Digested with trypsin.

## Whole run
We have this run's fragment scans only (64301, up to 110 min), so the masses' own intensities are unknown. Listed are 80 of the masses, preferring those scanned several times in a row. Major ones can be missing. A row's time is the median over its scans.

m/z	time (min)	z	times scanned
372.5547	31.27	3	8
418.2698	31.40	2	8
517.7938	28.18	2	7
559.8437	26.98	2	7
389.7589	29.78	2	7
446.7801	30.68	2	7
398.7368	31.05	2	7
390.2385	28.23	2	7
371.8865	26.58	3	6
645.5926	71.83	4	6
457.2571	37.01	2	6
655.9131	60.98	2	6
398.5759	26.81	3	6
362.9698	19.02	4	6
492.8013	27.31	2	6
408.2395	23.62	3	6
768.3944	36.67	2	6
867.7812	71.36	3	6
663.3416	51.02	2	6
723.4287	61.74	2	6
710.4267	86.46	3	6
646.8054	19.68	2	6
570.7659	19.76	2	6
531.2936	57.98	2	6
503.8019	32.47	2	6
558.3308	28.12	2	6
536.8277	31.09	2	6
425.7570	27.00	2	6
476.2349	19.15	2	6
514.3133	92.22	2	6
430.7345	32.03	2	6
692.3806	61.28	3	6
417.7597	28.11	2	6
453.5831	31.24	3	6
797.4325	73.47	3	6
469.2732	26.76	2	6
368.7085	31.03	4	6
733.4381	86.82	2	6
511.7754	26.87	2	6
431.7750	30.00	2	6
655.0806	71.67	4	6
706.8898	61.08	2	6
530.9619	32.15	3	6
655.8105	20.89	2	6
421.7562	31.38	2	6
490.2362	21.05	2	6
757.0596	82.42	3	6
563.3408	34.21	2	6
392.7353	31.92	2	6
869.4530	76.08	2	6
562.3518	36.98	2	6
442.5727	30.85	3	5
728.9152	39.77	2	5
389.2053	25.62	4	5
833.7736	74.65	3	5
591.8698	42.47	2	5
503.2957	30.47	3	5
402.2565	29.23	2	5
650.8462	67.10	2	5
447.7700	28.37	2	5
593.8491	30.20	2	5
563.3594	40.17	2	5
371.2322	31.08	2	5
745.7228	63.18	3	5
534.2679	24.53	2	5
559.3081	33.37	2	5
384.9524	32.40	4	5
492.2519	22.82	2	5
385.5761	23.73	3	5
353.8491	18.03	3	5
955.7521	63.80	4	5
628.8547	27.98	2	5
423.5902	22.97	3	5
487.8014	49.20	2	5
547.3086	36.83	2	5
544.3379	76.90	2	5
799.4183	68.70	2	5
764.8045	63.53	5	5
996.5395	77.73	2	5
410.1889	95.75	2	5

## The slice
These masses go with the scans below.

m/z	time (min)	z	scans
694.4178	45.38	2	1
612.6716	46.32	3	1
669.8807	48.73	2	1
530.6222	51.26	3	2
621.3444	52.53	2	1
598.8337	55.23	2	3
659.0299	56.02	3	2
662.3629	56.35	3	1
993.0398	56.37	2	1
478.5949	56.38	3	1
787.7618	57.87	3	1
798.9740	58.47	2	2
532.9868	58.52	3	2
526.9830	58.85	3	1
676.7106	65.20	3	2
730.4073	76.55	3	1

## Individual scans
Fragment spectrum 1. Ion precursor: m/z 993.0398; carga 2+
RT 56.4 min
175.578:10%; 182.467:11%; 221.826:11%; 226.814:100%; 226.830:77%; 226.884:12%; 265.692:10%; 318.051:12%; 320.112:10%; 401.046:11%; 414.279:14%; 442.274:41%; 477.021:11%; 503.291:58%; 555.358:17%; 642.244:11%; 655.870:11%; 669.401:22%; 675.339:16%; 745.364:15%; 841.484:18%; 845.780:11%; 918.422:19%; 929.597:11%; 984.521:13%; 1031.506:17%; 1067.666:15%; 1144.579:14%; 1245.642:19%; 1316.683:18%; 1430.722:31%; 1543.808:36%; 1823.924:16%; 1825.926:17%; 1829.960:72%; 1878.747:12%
Fragment ions: {"a1": 414.279, "b1": 442.274, "y4": 503.291, "b2": 555.358, "b9²⁺": 655.870, "b3": 669.401, "y6": 675.339, "b5": 841.484, "y8": 918.422, "precursor-NH3²⁺": 984.521, "y9": 1031.506, "b7": 1067.666, "y10": 1144.579, "y11": 1245.642, "y12": 1316.683, "y13": 1430.722, "y14": 1543.808}
Proposed sequence: (+304.21)-HLNATIINEGDINTR, 0.99

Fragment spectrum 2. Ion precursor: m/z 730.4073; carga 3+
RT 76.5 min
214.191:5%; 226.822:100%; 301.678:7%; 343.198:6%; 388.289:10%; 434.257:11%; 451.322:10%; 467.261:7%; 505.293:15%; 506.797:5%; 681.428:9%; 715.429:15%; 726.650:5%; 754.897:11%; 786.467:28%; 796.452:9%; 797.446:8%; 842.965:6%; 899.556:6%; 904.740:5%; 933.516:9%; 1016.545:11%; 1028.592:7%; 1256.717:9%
Fragment ions: {"b1": 434.257, "y5²⁺": 467.261, "b2": 505.293, "y3": 681.428, "b4": 715.429, "b11²⁺": 754.897, "b5": 786.467, "y4": 796.452, "y12²⁺": 842.965, "b6": 899.556, "y5": 933.516, "b7": 1028.592}
Proposed sequence: (+304.21)-EAPLAIELDHDK(+304.21)VM, 0.99

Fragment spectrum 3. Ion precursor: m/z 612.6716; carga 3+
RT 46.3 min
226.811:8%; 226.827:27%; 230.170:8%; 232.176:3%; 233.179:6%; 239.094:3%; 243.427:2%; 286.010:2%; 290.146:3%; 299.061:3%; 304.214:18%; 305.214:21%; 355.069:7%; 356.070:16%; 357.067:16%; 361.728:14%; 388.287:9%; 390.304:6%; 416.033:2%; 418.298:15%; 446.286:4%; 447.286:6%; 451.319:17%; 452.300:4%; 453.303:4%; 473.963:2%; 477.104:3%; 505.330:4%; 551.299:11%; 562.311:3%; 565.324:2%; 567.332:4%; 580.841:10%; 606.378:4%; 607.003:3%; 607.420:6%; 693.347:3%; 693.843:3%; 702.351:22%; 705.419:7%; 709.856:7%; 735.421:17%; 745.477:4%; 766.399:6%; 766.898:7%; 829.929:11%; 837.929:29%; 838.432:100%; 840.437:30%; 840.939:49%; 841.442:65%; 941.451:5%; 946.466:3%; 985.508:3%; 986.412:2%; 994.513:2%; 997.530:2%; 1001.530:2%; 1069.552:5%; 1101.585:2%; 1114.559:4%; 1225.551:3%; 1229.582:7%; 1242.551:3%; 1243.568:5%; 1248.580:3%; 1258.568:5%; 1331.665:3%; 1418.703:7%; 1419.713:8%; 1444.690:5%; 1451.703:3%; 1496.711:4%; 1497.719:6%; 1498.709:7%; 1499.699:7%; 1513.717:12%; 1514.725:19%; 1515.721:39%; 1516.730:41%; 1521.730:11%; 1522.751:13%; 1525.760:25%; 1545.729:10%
Fragment ions: {"y2²⁺": 304.214, "whole tag": 305.214, "y3²⁺": 361.728, "a1": 390.304, "b1": 418.298, "y1": 451.319, "b2": 505.330, "y6²⁺": 551.299, "b3": 606.378, "y2": 607.420, "b9²⁺": 693.347, "b9²⁺ 13C": 693.843, "y3-NH3": 705.419, "y9²⁺": 709.856, "b4": 735.421, "b6": 985.508, "y5-NH3": 997.530, "y6": 1101.585, "b7": 1114.559, "b8": 1229.582, "y8": 1331.665, "y9": 1418.703, "y9 13C": 1419.713}
Proposed sequence: (+304.21)-LSTESYEDRK(+304.21), 0.99

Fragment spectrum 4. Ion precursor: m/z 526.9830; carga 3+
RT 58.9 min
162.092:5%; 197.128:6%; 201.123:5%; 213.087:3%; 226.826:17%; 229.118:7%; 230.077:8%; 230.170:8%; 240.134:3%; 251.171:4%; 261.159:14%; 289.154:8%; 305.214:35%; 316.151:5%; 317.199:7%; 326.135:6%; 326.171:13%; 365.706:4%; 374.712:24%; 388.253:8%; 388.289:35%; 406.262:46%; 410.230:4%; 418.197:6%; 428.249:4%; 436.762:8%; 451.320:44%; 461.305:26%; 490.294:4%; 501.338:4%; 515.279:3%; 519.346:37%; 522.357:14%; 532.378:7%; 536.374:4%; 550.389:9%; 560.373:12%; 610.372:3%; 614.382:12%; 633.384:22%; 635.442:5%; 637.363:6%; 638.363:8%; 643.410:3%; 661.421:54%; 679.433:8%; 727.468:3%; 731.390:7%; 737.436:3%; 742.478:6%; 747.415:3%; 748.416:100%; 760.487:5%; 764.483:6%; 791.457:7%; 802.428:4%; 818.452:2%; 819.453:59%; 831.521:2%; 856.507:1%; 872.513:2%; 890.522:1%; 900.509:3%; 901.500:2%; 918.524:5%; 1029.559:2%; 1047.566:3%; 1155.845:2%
Fragment ions: {"internal-ND": 230.077, "whole tag": 305.214, "b1": 406.262, "y1": 451.320, "b2-H2O": 501.338, "b2": 519.346, "y2-H2O": 532.378, "y2": 550.389, "b3": 633.384, "y3-H2O": 643.410, "y3": 661.421, "b4-NH3": 731.390, "y4-H2O": 742.478, "b4": 748.416, "y4": 760.487, "a5": 791.457, "b5-NH3": 802.428, "b5": 819.453, "y5": 831.521, "a6": 890.522, "b6-H2O": 900.509, "b6-NH3": 901.500, "b6": 918.524, "b7": 1029.559}
Proposed sequence: (+304.21)-TLNDAVE(-18.01)VK(+304.21), 0.90

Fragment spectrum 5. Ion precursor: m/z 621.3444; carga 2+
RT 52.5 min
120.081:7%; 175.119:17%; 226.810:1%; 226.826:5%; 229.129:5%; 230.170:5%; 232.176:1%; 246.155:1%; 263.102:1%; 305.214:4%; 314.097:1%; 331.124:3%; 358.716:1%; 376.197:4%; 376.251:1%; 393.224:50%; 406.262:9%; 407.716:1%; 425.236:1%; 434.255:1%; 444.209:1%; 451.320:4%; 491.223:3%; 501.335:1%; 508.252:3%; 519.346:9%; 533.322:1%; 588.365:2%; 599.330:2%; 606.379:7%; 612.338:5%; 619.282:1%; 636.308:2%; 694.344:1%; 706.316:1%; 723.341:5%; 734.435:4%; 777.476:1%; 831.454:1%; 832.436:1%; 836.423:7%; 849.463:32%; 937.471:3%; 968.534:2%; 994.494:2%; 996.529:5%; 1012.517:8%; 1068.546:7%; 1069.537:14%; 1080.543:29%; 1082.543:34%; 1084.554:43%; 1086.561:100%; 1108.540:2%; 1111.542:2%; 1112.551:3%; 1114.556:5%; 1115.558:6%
Fragment ions: {"imm(F)": 120.081, "y1": 175.119, "y2-NH3": 229.129, "y2": 246.155, "whole tag": 305.214, "internal-SQD": 331.124, "y3-NH3": 376.197, "y3": 393.224, "b1": 406.262, "internal-LSQD": 444.209, "y4-NH3": 491.223, "b2-H2O": 501.335, "y4": 508.252, "b2": 519.346, "b3-H2O": 588.365, "b3": 606.379, "precursor-H2O²⁺": 612.338, "y5-NH3": 619.282, "y5": 636.308, "y6-NH3": 706.316, "y6": 723.341, "b4": 734.435, "b5-H2O": 831.454, "b5-NH3": 832.436, "y7": 836.423, "b5": 849.463, "a6": 968.534, "b6": 996.529}
Proposed sequence: (+304.21)-TLSQDFAR, 0.99

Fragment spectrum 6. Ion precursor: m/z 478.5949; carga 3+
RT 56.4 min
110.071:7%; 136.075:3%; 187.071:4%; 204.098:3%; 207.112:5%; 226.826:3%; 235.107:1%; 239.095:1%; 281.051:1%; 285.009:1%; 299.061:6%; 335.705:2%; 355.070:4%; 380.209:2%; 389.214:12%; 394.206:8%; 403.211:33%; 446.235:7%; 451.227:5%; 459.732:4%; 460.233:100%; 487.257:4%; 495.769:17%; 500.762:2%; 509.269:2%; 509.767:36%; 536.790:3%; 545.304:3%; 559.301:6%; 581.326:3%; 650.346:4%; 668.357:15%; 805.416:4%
Fragment ions: {"imm(H)": 110.071, "y2-NH3": 187.071, "y2": 204.098, "internal-FS-CO": 207.112, "internal-FS": 235.107, "b4-H2O²⁺": 394.206, "b4²⁺": 403.211, "b5-H2O²⁺": 451.227, "b5²⁺": 460.233, "y9²⁺": 500.762, "b6²⁺": 509.767, "b7²⁺": 559.301, "b2": 581.326, "b3-H2O": 650.346, "b3": 668.357, "b4": 805.416}
Proposed sequence: (+304.21)-EFSHNVVLAN, 0.99

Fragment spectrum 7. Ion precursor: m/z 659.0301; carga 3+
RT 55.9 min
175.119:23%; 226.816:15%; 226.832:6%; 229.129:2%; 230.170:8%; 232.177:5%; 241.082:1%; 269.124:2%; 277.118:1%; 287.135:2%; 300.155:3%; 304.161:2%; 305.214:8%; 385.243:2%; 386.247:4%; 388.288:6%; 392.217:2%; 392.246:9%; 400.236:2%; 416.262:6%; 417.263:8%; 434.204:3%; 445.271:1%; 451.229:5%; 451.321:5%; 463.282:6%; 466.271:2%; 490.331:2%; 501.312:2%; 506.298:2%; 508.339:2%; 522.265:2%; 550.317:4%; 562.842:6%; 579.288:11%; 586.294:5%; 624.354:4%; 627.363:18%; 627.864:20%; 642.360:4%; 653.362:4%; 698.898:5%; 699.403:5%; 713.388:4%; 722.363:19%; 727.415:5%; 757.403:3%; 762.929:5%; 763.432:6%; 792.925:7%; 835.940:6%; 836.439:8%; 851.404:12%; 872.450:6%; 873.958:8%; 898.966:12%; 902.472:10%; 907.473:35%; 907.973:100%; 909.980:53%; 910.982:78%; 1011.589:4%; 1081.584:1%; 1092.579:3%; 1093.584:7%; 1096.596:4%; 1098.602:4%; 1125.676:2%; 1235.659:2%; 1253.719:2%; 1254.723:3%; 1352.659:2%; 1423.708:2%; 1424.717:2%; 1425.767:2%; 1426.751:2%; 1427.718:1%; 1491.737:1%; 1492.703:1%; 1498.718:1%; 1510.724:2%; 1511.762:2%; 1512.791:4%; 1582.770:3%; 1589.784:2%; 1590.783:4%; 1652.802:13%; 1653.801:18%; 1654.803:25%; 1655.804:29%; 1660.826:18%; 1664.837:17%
Fragment ions: {"y1": 175.119, "y2-NH3": 287.135, "y2": 304.161, "whole tag": 305.214, "b1": 392.246, "y3-NH3": 434.204, "b2-H2O": 445.271, "y3": 451.229, "b2": 463.282, "y6²⁺": 506.298, "y4": 522.265, "b3": 550.317, "y7²⁺": 562.842, "y5": 579.288, "y8²⁺": 627.363, "y8²⁺ 13C": 627.864, "b8²⁺": 698.898, "b8²⁺ 13C": 699.403, "y10²⁺": 713.388, "b5": 722.363, "b9²⁺": 727.415, "b10²⁺": 762.929, "b10²⁺ 13C": 763.432, "b6": 851.404, "y6": 1011.589, "y8": 1253.719, "y8 13C": 1254.723, "y10": 1425.767, "y11": 1512.791}
Proposed sequence: (+304.21)-SASGDELK(+304.21)GAFER, 0.99

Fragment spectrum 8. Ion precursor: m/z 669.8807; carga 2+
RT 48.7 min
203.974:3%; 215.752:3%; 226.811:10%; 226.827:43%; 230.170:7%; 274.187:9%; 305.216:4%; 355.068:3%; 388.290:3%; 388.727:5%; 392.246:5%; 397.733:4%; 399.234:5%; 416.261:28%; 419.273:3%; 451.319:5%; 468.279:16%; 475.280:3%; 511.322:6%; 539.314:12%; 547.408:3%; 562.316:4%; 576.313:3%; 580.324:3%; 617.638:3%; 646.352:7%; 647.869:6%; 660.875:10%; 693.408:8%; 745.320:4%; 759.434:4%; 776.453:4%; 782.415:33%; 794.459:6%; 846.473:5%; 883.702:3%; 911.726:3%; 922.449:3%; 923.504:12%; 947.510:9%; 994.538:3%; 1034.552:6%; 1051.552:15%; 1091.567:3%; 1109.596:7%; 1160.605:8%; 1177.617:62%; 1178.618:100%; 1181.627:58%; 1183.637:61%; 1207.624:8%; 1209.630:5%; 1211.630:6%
Fragment ions: {"whole tag": 305.216, "b1": 392.246, "y4-NH3": 399.234, "y4": 416.261, "b2-H2O": 475.280, "b3-H2O": 562.316, "b3": 580.324, "y6": 646.352, "precursor-H2O²⁺": 660.875, "b4": 693.408, "y7": 759.434, "b5-H2O": 776.453, "b5": 794.459, "y8": 846.473, "b6": 923.504, "y9": 947.510, "b7": 994.538, "b8": 1051.552}
Proposed sequence: (+304.21)-STSLTEAGIR, 0.99

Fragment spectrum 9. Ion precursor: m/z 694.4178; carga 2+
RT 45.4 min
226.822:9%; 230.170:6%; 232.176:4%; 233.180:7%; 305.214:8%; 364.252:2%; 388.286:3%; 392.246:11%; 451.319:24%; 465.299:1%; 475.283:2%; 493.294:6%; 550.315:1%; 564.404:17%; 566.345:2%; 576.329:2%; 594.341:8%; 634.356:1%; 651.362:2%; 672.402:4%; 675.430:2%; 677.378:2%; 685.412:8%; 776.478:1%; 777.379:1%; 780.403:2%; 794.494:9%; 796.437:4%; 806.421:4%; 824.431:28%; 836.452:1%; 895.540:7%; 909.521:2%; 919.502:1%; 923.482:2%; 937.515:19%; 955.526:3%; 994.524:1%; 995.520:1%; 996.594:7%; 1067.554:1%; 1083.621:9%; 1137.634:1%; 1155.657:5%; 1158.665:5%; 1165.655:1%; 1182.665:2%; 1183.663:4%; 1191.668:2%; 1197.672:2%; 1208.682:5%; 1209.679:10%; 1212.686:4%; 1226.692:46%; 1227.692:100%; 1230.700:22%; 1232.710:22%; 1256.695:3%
Fragment ions: {"whole tag": 305.214, "a1": 364.252, "b1": 392.246, "y1": 451.319, "a2": 465.299, "b2-H2O": 475.283, "b2": 493.294, "y2": 564.404, "a3": 566.345, "b3-H2O": 576.329, "b3": 594.341, "y3-H2O": 675.430, "b4-H2O": 677.378, "precursor-H2O²⁺": 685.412, "y4-H2O": 776.478, "y4": 794.494, "a5": 796.437, "b5-H2O": 806.421, "b5": 824.431, "y5": 895.540, "a6": 909.521, "b6-H2O": 919.502, "b6": 937.515, "y6": 996.594}
Proposed sequence: (+304.21)-STTTELK(+304.21), 0.98

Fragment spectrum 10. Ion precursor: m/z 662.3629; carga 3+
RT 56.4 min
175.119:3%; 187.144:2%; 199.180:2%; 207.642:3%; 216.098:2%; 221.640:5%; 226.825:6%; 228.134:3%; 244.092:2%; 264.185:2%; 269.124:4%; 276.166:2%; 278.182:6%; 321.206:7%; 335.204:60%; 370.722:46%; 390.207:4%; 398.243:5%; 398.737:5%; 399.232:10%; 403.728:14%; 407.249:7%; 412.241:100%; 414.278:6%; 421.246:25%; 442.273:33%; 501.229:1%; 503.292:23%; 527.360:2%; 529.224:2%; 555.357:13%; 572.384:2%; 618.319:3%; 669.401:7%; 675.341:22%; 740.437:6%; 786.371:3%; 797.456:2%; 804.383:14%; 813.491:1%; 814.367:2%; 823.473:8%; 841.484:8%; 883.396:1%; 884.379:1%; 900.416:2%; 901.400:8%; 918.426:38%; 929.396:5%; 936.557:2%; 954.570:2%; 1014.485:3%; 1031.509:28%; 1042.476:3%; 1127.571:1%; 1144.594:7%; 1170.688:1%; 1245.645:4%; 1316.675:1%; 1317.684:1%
Same neutral mass as scan 1, at another charge and at about the same time. The peaks in common include scan 1's b5, y4, y6, y8, y9, y10, y11 and y12.
Fragment ions: {"y1": 175.119, "internal-NT": 216.098, "b1²⁺": 221.640, "internal-LN": 228.134, "internal-NE": 244.092, "y2": 276.166, "b2²⁺": 278.182, "b3²⁺": 335.204, "b4²⁺": 370.722, "y3": 390.207, "b5-H2O²⁺": 412.241, "a1": 414.278, "b5²⁺": 421.246, "b1": 442.273, "y4": 503.292, "a2": 527.360, "b2": 555.357, "y5": 618.319, "b3": 669.401, "y6": 675.341, "b4": 740.437, "y7-H2O": 786.371, "y7": 804.383, "a5": 813.491, "b5-H2O": 823.473, "b5": 841.484, "y8-H2O": 900.416, "y8-NH3": 901.400, "y8": 918.426, "b6-H2O": 936.557, "b6": 954.570, "y9-NH3": 1014.485, "y9": 1031.509, "y10-NH3": 1127.571, "y10": 1144.594, "y11": 1245.645, "y12": 1316.675, "y12 13C": 1317.684}
Proposed sequence: (+304.21)-HLNATIINEGDINTR, 0.99

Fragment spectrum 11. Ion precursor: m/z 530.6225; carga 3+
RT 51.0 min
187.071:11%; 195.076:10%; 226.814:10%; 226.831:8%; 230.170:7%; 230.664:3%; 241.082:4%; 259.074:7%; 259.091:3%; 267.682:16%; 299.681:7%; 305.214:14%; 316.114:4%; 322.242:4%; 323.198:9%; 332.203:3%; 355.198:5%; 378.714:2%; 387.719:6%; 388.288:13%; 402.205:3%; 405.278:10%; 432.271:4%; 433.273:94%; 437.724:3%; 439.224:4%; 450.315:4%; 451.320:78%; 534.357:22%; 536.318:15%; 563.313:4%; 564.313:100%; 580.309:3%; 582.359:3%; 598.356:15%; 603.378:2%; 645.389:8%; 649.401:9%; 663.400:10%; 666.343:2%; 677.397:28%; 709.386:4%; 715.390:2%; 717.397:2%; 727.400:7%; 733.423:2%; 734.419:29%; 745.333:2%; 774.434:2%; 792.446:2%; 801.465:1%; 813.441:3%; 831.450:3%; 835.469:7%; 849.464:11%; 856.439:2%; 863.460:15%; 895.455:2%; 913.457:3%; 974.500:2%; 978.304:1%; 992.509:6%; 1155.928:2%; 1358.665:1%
Fragment ions: {"internal-GE": 187.071, "internal-EE-H2O": 241.082, "internal-EE": 259.091, "y2-CH4SO²⁺": 267.682, "y2²⁺": 299.681, "whole tag": 305.214, "internal-GEE": 316.114, "y3-H2O²⁺": 355.198, "a1": 405.278, "b1": 433.273, "y1": 451.320, "y2-CH4SO": 534.357, "a2": 536.318, "b2": 564.313, "y2": 598.356, "a3": 649.401, "y3-CH4SO": 663.400, "b3": 677.397, "y3-H2O": 709.386, "b4-NH3": 717.397, "y3": 727.400, "b4": 734.419, "y4-CH4SO": 792.446, "a5": 835.469, "y5-CH4SO": 849.464, "y4": 856.439, "b5": 863.460, "y5-H2O": 895.455, "y5": 913.457, "b6-H2O": 974.500, "b6": 992.509}
Proposed sequence: (+304.21)-QMLGEEM(+15.99)K(+304.21), 0.99

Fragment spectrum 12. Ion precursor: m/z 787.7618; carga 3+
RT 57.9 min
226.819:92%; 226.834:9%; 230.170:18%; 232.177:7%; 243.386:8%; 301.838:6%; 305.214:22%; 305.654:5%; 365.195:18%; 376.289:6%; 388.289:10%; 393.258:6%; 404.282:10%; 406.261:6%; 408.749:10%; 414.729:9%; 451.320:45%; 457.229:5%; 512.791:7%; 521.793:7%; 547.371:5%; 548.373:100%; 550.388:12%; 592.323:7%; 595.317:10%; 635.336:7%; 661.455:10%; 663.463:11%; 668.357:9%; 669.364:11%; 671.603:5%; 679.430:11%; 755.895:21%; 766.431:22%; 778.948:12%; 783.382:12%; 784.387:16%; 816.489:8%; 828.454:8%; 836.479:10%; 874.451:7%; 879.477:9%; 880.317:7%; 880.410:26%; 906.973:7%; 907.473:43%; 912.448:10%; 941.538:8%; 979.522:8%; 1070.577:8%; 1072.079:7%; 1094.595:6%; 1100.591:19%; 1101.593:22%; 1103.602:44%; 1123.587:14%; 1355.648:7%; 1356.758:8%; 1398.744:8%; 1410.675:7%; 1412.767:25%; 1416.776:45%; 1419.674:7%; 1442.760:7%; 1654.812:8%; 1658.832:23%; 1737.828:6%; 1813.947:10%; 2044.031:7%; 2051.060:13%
Fragment ions: {"whole tag": 305.214, "b4²⁺": 365.195, "y4²⁺": 408.749, "b5²⁺": 414.729, "y1": 451.320, "b7-H2O²⁺": 512.791, "b7²⁺": 521.793, "y2": 550.388, "b3": 592.323, "b8²⁺": 595.317, "y3": 679.430, "precursor-CH4SO³⁺": 766.431, "y4": 816.489, "b5": 828.454, "b6": 941.538, "b10-H2O": 1398.744}
Proposed sequence: (+304.21)-SAEHVLTM(+15.99)LNEHEVK(+304.21), 0.99

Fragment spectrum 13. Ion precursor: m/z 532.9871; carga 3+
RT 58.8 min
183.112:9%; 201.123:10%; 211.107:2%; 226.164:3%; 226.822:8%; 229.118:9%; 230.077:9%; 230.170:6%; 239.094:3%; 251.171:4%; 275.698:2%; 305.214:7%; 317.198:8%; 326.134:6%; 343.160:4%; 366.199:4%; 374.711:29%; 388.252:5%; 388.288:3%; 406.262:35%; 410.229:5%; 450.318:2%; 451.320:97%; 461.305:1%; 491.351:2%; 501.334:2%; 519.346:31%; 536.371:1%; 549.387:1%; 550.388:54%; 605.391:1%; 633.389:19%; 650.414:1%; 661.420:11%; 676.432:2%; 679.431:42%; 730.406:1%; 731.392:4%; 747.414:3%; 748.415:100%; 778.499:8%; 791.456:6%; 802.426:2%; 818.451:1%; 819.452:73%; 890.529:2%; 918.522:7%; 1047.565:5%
Relative to scan 4, this peptide measures about 18.01 Da heavier. Recurring here: that scan's b1, b2, b3, b4, b5, b6, y1 and y2. Shifted by that mass: that scan's b7 to 1047.565, y3 to 679.431, y4 to 778.499.
Fragment ions: {"internal-VE-CO": 201.123, "internal-VE-H2O": 211.107, "y1²⁺": 226.164, "internal-VE": 229.118, "internal-ND": 230.077, "y2²⁺": 275.698, "whole tag": 305.214, "internal-LND": 343.160, "b1": 406.262, "y1": 451.320, "a2": 491.351, "b2-H2O": 501.334, "b2": 519.346, "y2": 550.388, "a3": 605.391, "b3": 633.389, "y3-H2O": 661.420, "y3": 679.431, "b4-H2O": 730.406, "b4-NH3": 731.392, "b4": 748.415, "y4": 778.499, "a5": 791.456, "b5-NH3": 802.426, "b5": 819.452, "a6": 890.529, "b6": 918.522, "b7": 1047.565}
Proposed sequence: (+304.21)-TLNDAVEVK(+304.21), 0.99

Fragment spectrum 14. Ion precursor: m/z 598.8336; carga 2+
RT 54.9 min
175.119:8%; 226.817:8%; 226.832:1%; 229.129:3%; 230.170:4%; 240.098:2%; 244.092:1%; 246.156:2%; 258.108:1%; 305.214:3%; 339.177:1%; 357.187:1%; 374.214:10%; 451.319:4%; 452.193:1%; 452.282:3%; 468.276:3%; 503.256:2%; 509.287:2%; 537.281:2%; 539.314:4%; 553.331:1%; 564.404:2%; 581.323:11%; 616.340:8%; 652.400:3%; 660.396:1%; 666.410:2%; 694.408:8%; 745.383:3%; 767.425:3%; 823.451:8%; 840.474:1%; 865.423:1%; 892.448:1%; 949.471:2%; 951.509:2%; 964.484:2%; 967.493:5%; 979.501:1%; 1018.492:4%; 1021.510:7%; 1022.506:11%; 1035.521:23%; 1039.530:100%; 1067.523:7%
Fragment ions: {"y1": 175.119, "y2-NH3": 229.129, "y2": 246.156, "whole tag": 305.214, "y3-NH3": 357.187, "y3": 374.214, "b1": 452.282, "y4": 503.256, "a2": 553.331, "b2": 581.323, "y5": 616.340, "a3": 666.410, "b3": 694.408, "y6": 745.383, "b4": 823.451, "b5": 951.509}
Proposed sequence: (+304.21)-FEIEQAR, 0.99

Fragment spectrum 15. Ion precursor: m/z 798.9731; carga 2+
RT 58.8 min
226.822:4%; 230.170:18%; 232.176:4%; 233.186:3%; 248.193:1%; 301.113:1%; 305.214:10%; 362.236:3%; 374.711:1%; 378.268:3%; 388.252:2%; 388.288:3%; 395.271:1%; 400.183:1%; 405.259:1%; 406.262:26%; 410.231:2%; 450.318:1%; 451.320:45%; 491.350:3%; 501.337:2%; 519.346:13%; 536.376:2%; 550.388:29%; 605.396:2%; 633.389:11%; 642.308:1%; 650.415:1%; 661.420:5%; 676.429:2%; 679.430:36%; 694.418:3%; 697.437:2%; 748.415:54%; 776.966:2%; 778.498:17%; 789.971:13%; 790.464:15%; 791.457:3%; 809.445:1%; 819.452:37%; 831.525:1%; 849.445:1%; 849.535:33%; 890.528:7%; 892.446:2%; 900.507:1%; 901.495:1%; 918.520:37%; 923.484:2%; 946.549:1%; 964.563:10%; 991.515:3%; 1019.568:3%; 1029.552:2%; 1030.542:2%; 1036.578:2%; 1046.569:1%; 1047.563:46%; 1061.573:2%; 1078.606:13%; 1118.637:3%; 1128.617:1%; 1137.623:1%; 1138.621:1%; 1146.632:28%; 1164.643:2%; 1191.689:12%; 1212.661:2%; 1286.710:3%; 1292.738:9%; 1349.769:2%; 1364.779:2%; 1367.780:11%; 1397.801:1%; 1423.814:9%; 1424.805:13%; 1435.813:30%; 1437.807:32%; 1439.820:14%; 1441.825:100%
The same neutral mass as scan 13, in a different charge state and at about the same time. Recurring here: that scan's b4, b5, b6, b7, y1, y2, y3 and y4.
Fragment ions: {"internal-NDA": 301.113, "whole tag": 305.214, "a1": 378.268, "internal-NDAV": 400.183, "b1": 406.262, "y1": 451.320, "a2": 491.350, "b2-H2O": 501.337, "b2": 519.346, "y2": 550.388, "a3": 605.396, "b3": 633.389, "y3-H2O": 661.420, "y3": 679.430, "b4": 748.415, "y4": 778.498, "precursor-H2O²⁺": 789.971, "precursor-NH3²⁺": 790.464, "a5": 791.457, "b5": 819.452, "y5-H2O": 831.525, "y5": 849.535, "a6": 890.528, "b6-H2O": 900.507, "b6-NH3": 901.495, "b6": 918.520, "y6-H2O": 946.549, "y6": 964.563, "a7": 1019.568, "b7-H2O": 1029.552, "b7-NH3": 1030.542, "b7": 1047.563, "y7-NH3": 1061.573, "y7": 1078.606, "a8": 1118.637, "b8-H2O": 1128.617, "b8": 1146.632, "y8": 1191.689}
Proposed sequence: (+304.21)-TLNDAVEVK(+304.21), 0.99

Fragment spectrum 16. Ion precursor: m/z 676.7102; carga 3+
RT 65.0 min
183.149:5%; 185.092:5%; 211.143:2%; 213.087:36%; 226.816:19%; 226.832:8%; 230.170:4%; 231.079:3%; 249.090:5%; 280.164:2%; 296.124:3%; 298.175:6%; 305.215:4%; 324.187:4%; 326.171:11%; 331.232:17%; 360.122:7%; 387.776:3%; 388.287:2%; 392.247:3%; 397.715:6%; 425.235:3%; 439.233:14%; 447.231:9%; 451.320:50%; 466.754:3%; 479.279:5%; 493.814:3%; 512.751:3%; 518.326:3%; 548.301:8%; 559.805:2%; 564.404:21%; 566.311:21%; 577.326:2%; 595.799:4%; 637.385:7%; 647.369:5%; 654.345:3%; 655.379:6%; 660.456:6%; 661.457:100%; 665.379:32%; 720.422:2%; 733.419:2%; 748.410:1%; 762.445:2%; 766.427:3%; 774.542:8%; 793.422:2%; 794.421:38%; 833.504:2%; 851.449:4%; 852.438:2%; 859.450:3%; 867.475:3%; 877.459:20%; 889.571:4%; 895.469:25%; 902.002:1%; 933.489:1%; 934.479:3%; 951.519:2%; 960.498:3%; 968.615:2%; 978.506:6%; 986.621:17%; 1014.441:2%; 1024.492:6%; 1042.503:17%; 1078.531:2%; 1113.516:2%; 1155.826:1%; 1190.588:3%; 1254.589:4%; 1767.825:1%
Fragment ions: {"internal-LP-CO": 183.149, "internal-PD-CO": 185.092, "internal-LP": 211.143, "internal-PD": 213.087, "internal-TM(+15.99)-H2O": 231.079, "internal-TM(+15.99)": 249.090, "whole tag": 305.215, "internal-PDL": 326.171, "y3²⁺": 331.232, "internal-M(+15.99)PD": 360.122, "y4²⁺": 387.776, "b1": 392.247, "y1": 451.320, "b2": 479.279, "y6²⁺": 493.814, "b3-H2O": 548.301, "y2": 564.404, "b3": 566.311, "a4": 637.385, "b4-H2O": 647.369, "precursor-CH4SO³⁺": 655.379, "y3": 661.457, "b4": 665.379, "y11-H2O²⁺": 766.427, "y4": 774.542, "b5": 794.421, "a6": 867.475, "b6-H2O": 877.459, "y5": 889.571, "b6": 895.469, "y6-H2O": 968.615, "b7-CH4SO": 978.506, "y6": 986.621, "b7-H2O": 1024.492, "b7": 1042.503, "b9-CH4SO": 1190.588, "b9": 1254.589}
Proposed sequence: (+304.21)-SSSVETM(+15.99)PDLPLK(+304.21), 0.99

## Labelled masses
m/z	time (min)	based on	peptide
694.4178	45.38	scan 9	(+304.21)-STTTELK(+304.21)
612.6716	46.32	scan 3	(+304.21)-LSTESYEDRK(+304.21)
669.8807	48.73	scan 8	(+304.21)-STSLTEAGIR
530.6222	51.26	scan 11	(+304.21)-QMLGEEM(+15.99)K(+304.21)
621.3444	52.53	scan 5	(+304.21)-TLSQDFAR
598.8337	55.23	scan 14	(+304.21)-FEIEQAR
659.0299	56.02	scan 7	(+304.21)-SASGDELK(+304.21)GAFER
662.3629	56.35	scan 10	(+304.21)-HLNATIINEGDINTR
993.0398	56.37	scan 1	(+304.21)-HLNATIINEGDINTR
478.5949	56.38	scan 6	(+304.21)-EFSHNVVLAN
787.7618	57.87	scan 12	(+304.21)-SAEHVLTM(+15.99)LNEHEVK(+304.21)
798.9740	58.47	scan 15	(+304.21)-TLNDAVEVK(+304.21)
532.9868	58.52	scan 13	(+304.21)-TLNDAVEVK(+304.21)
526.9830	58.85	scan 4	(+304.21)-TLNDAVE(-18.01)VK(+304.21)
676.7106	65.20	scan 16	(+304.21)-SSSVETM(+15.99)PDLPLK(+304.21)
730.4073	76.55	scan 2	(+304.21)-EAPLAIELDHDK(+304.21)VM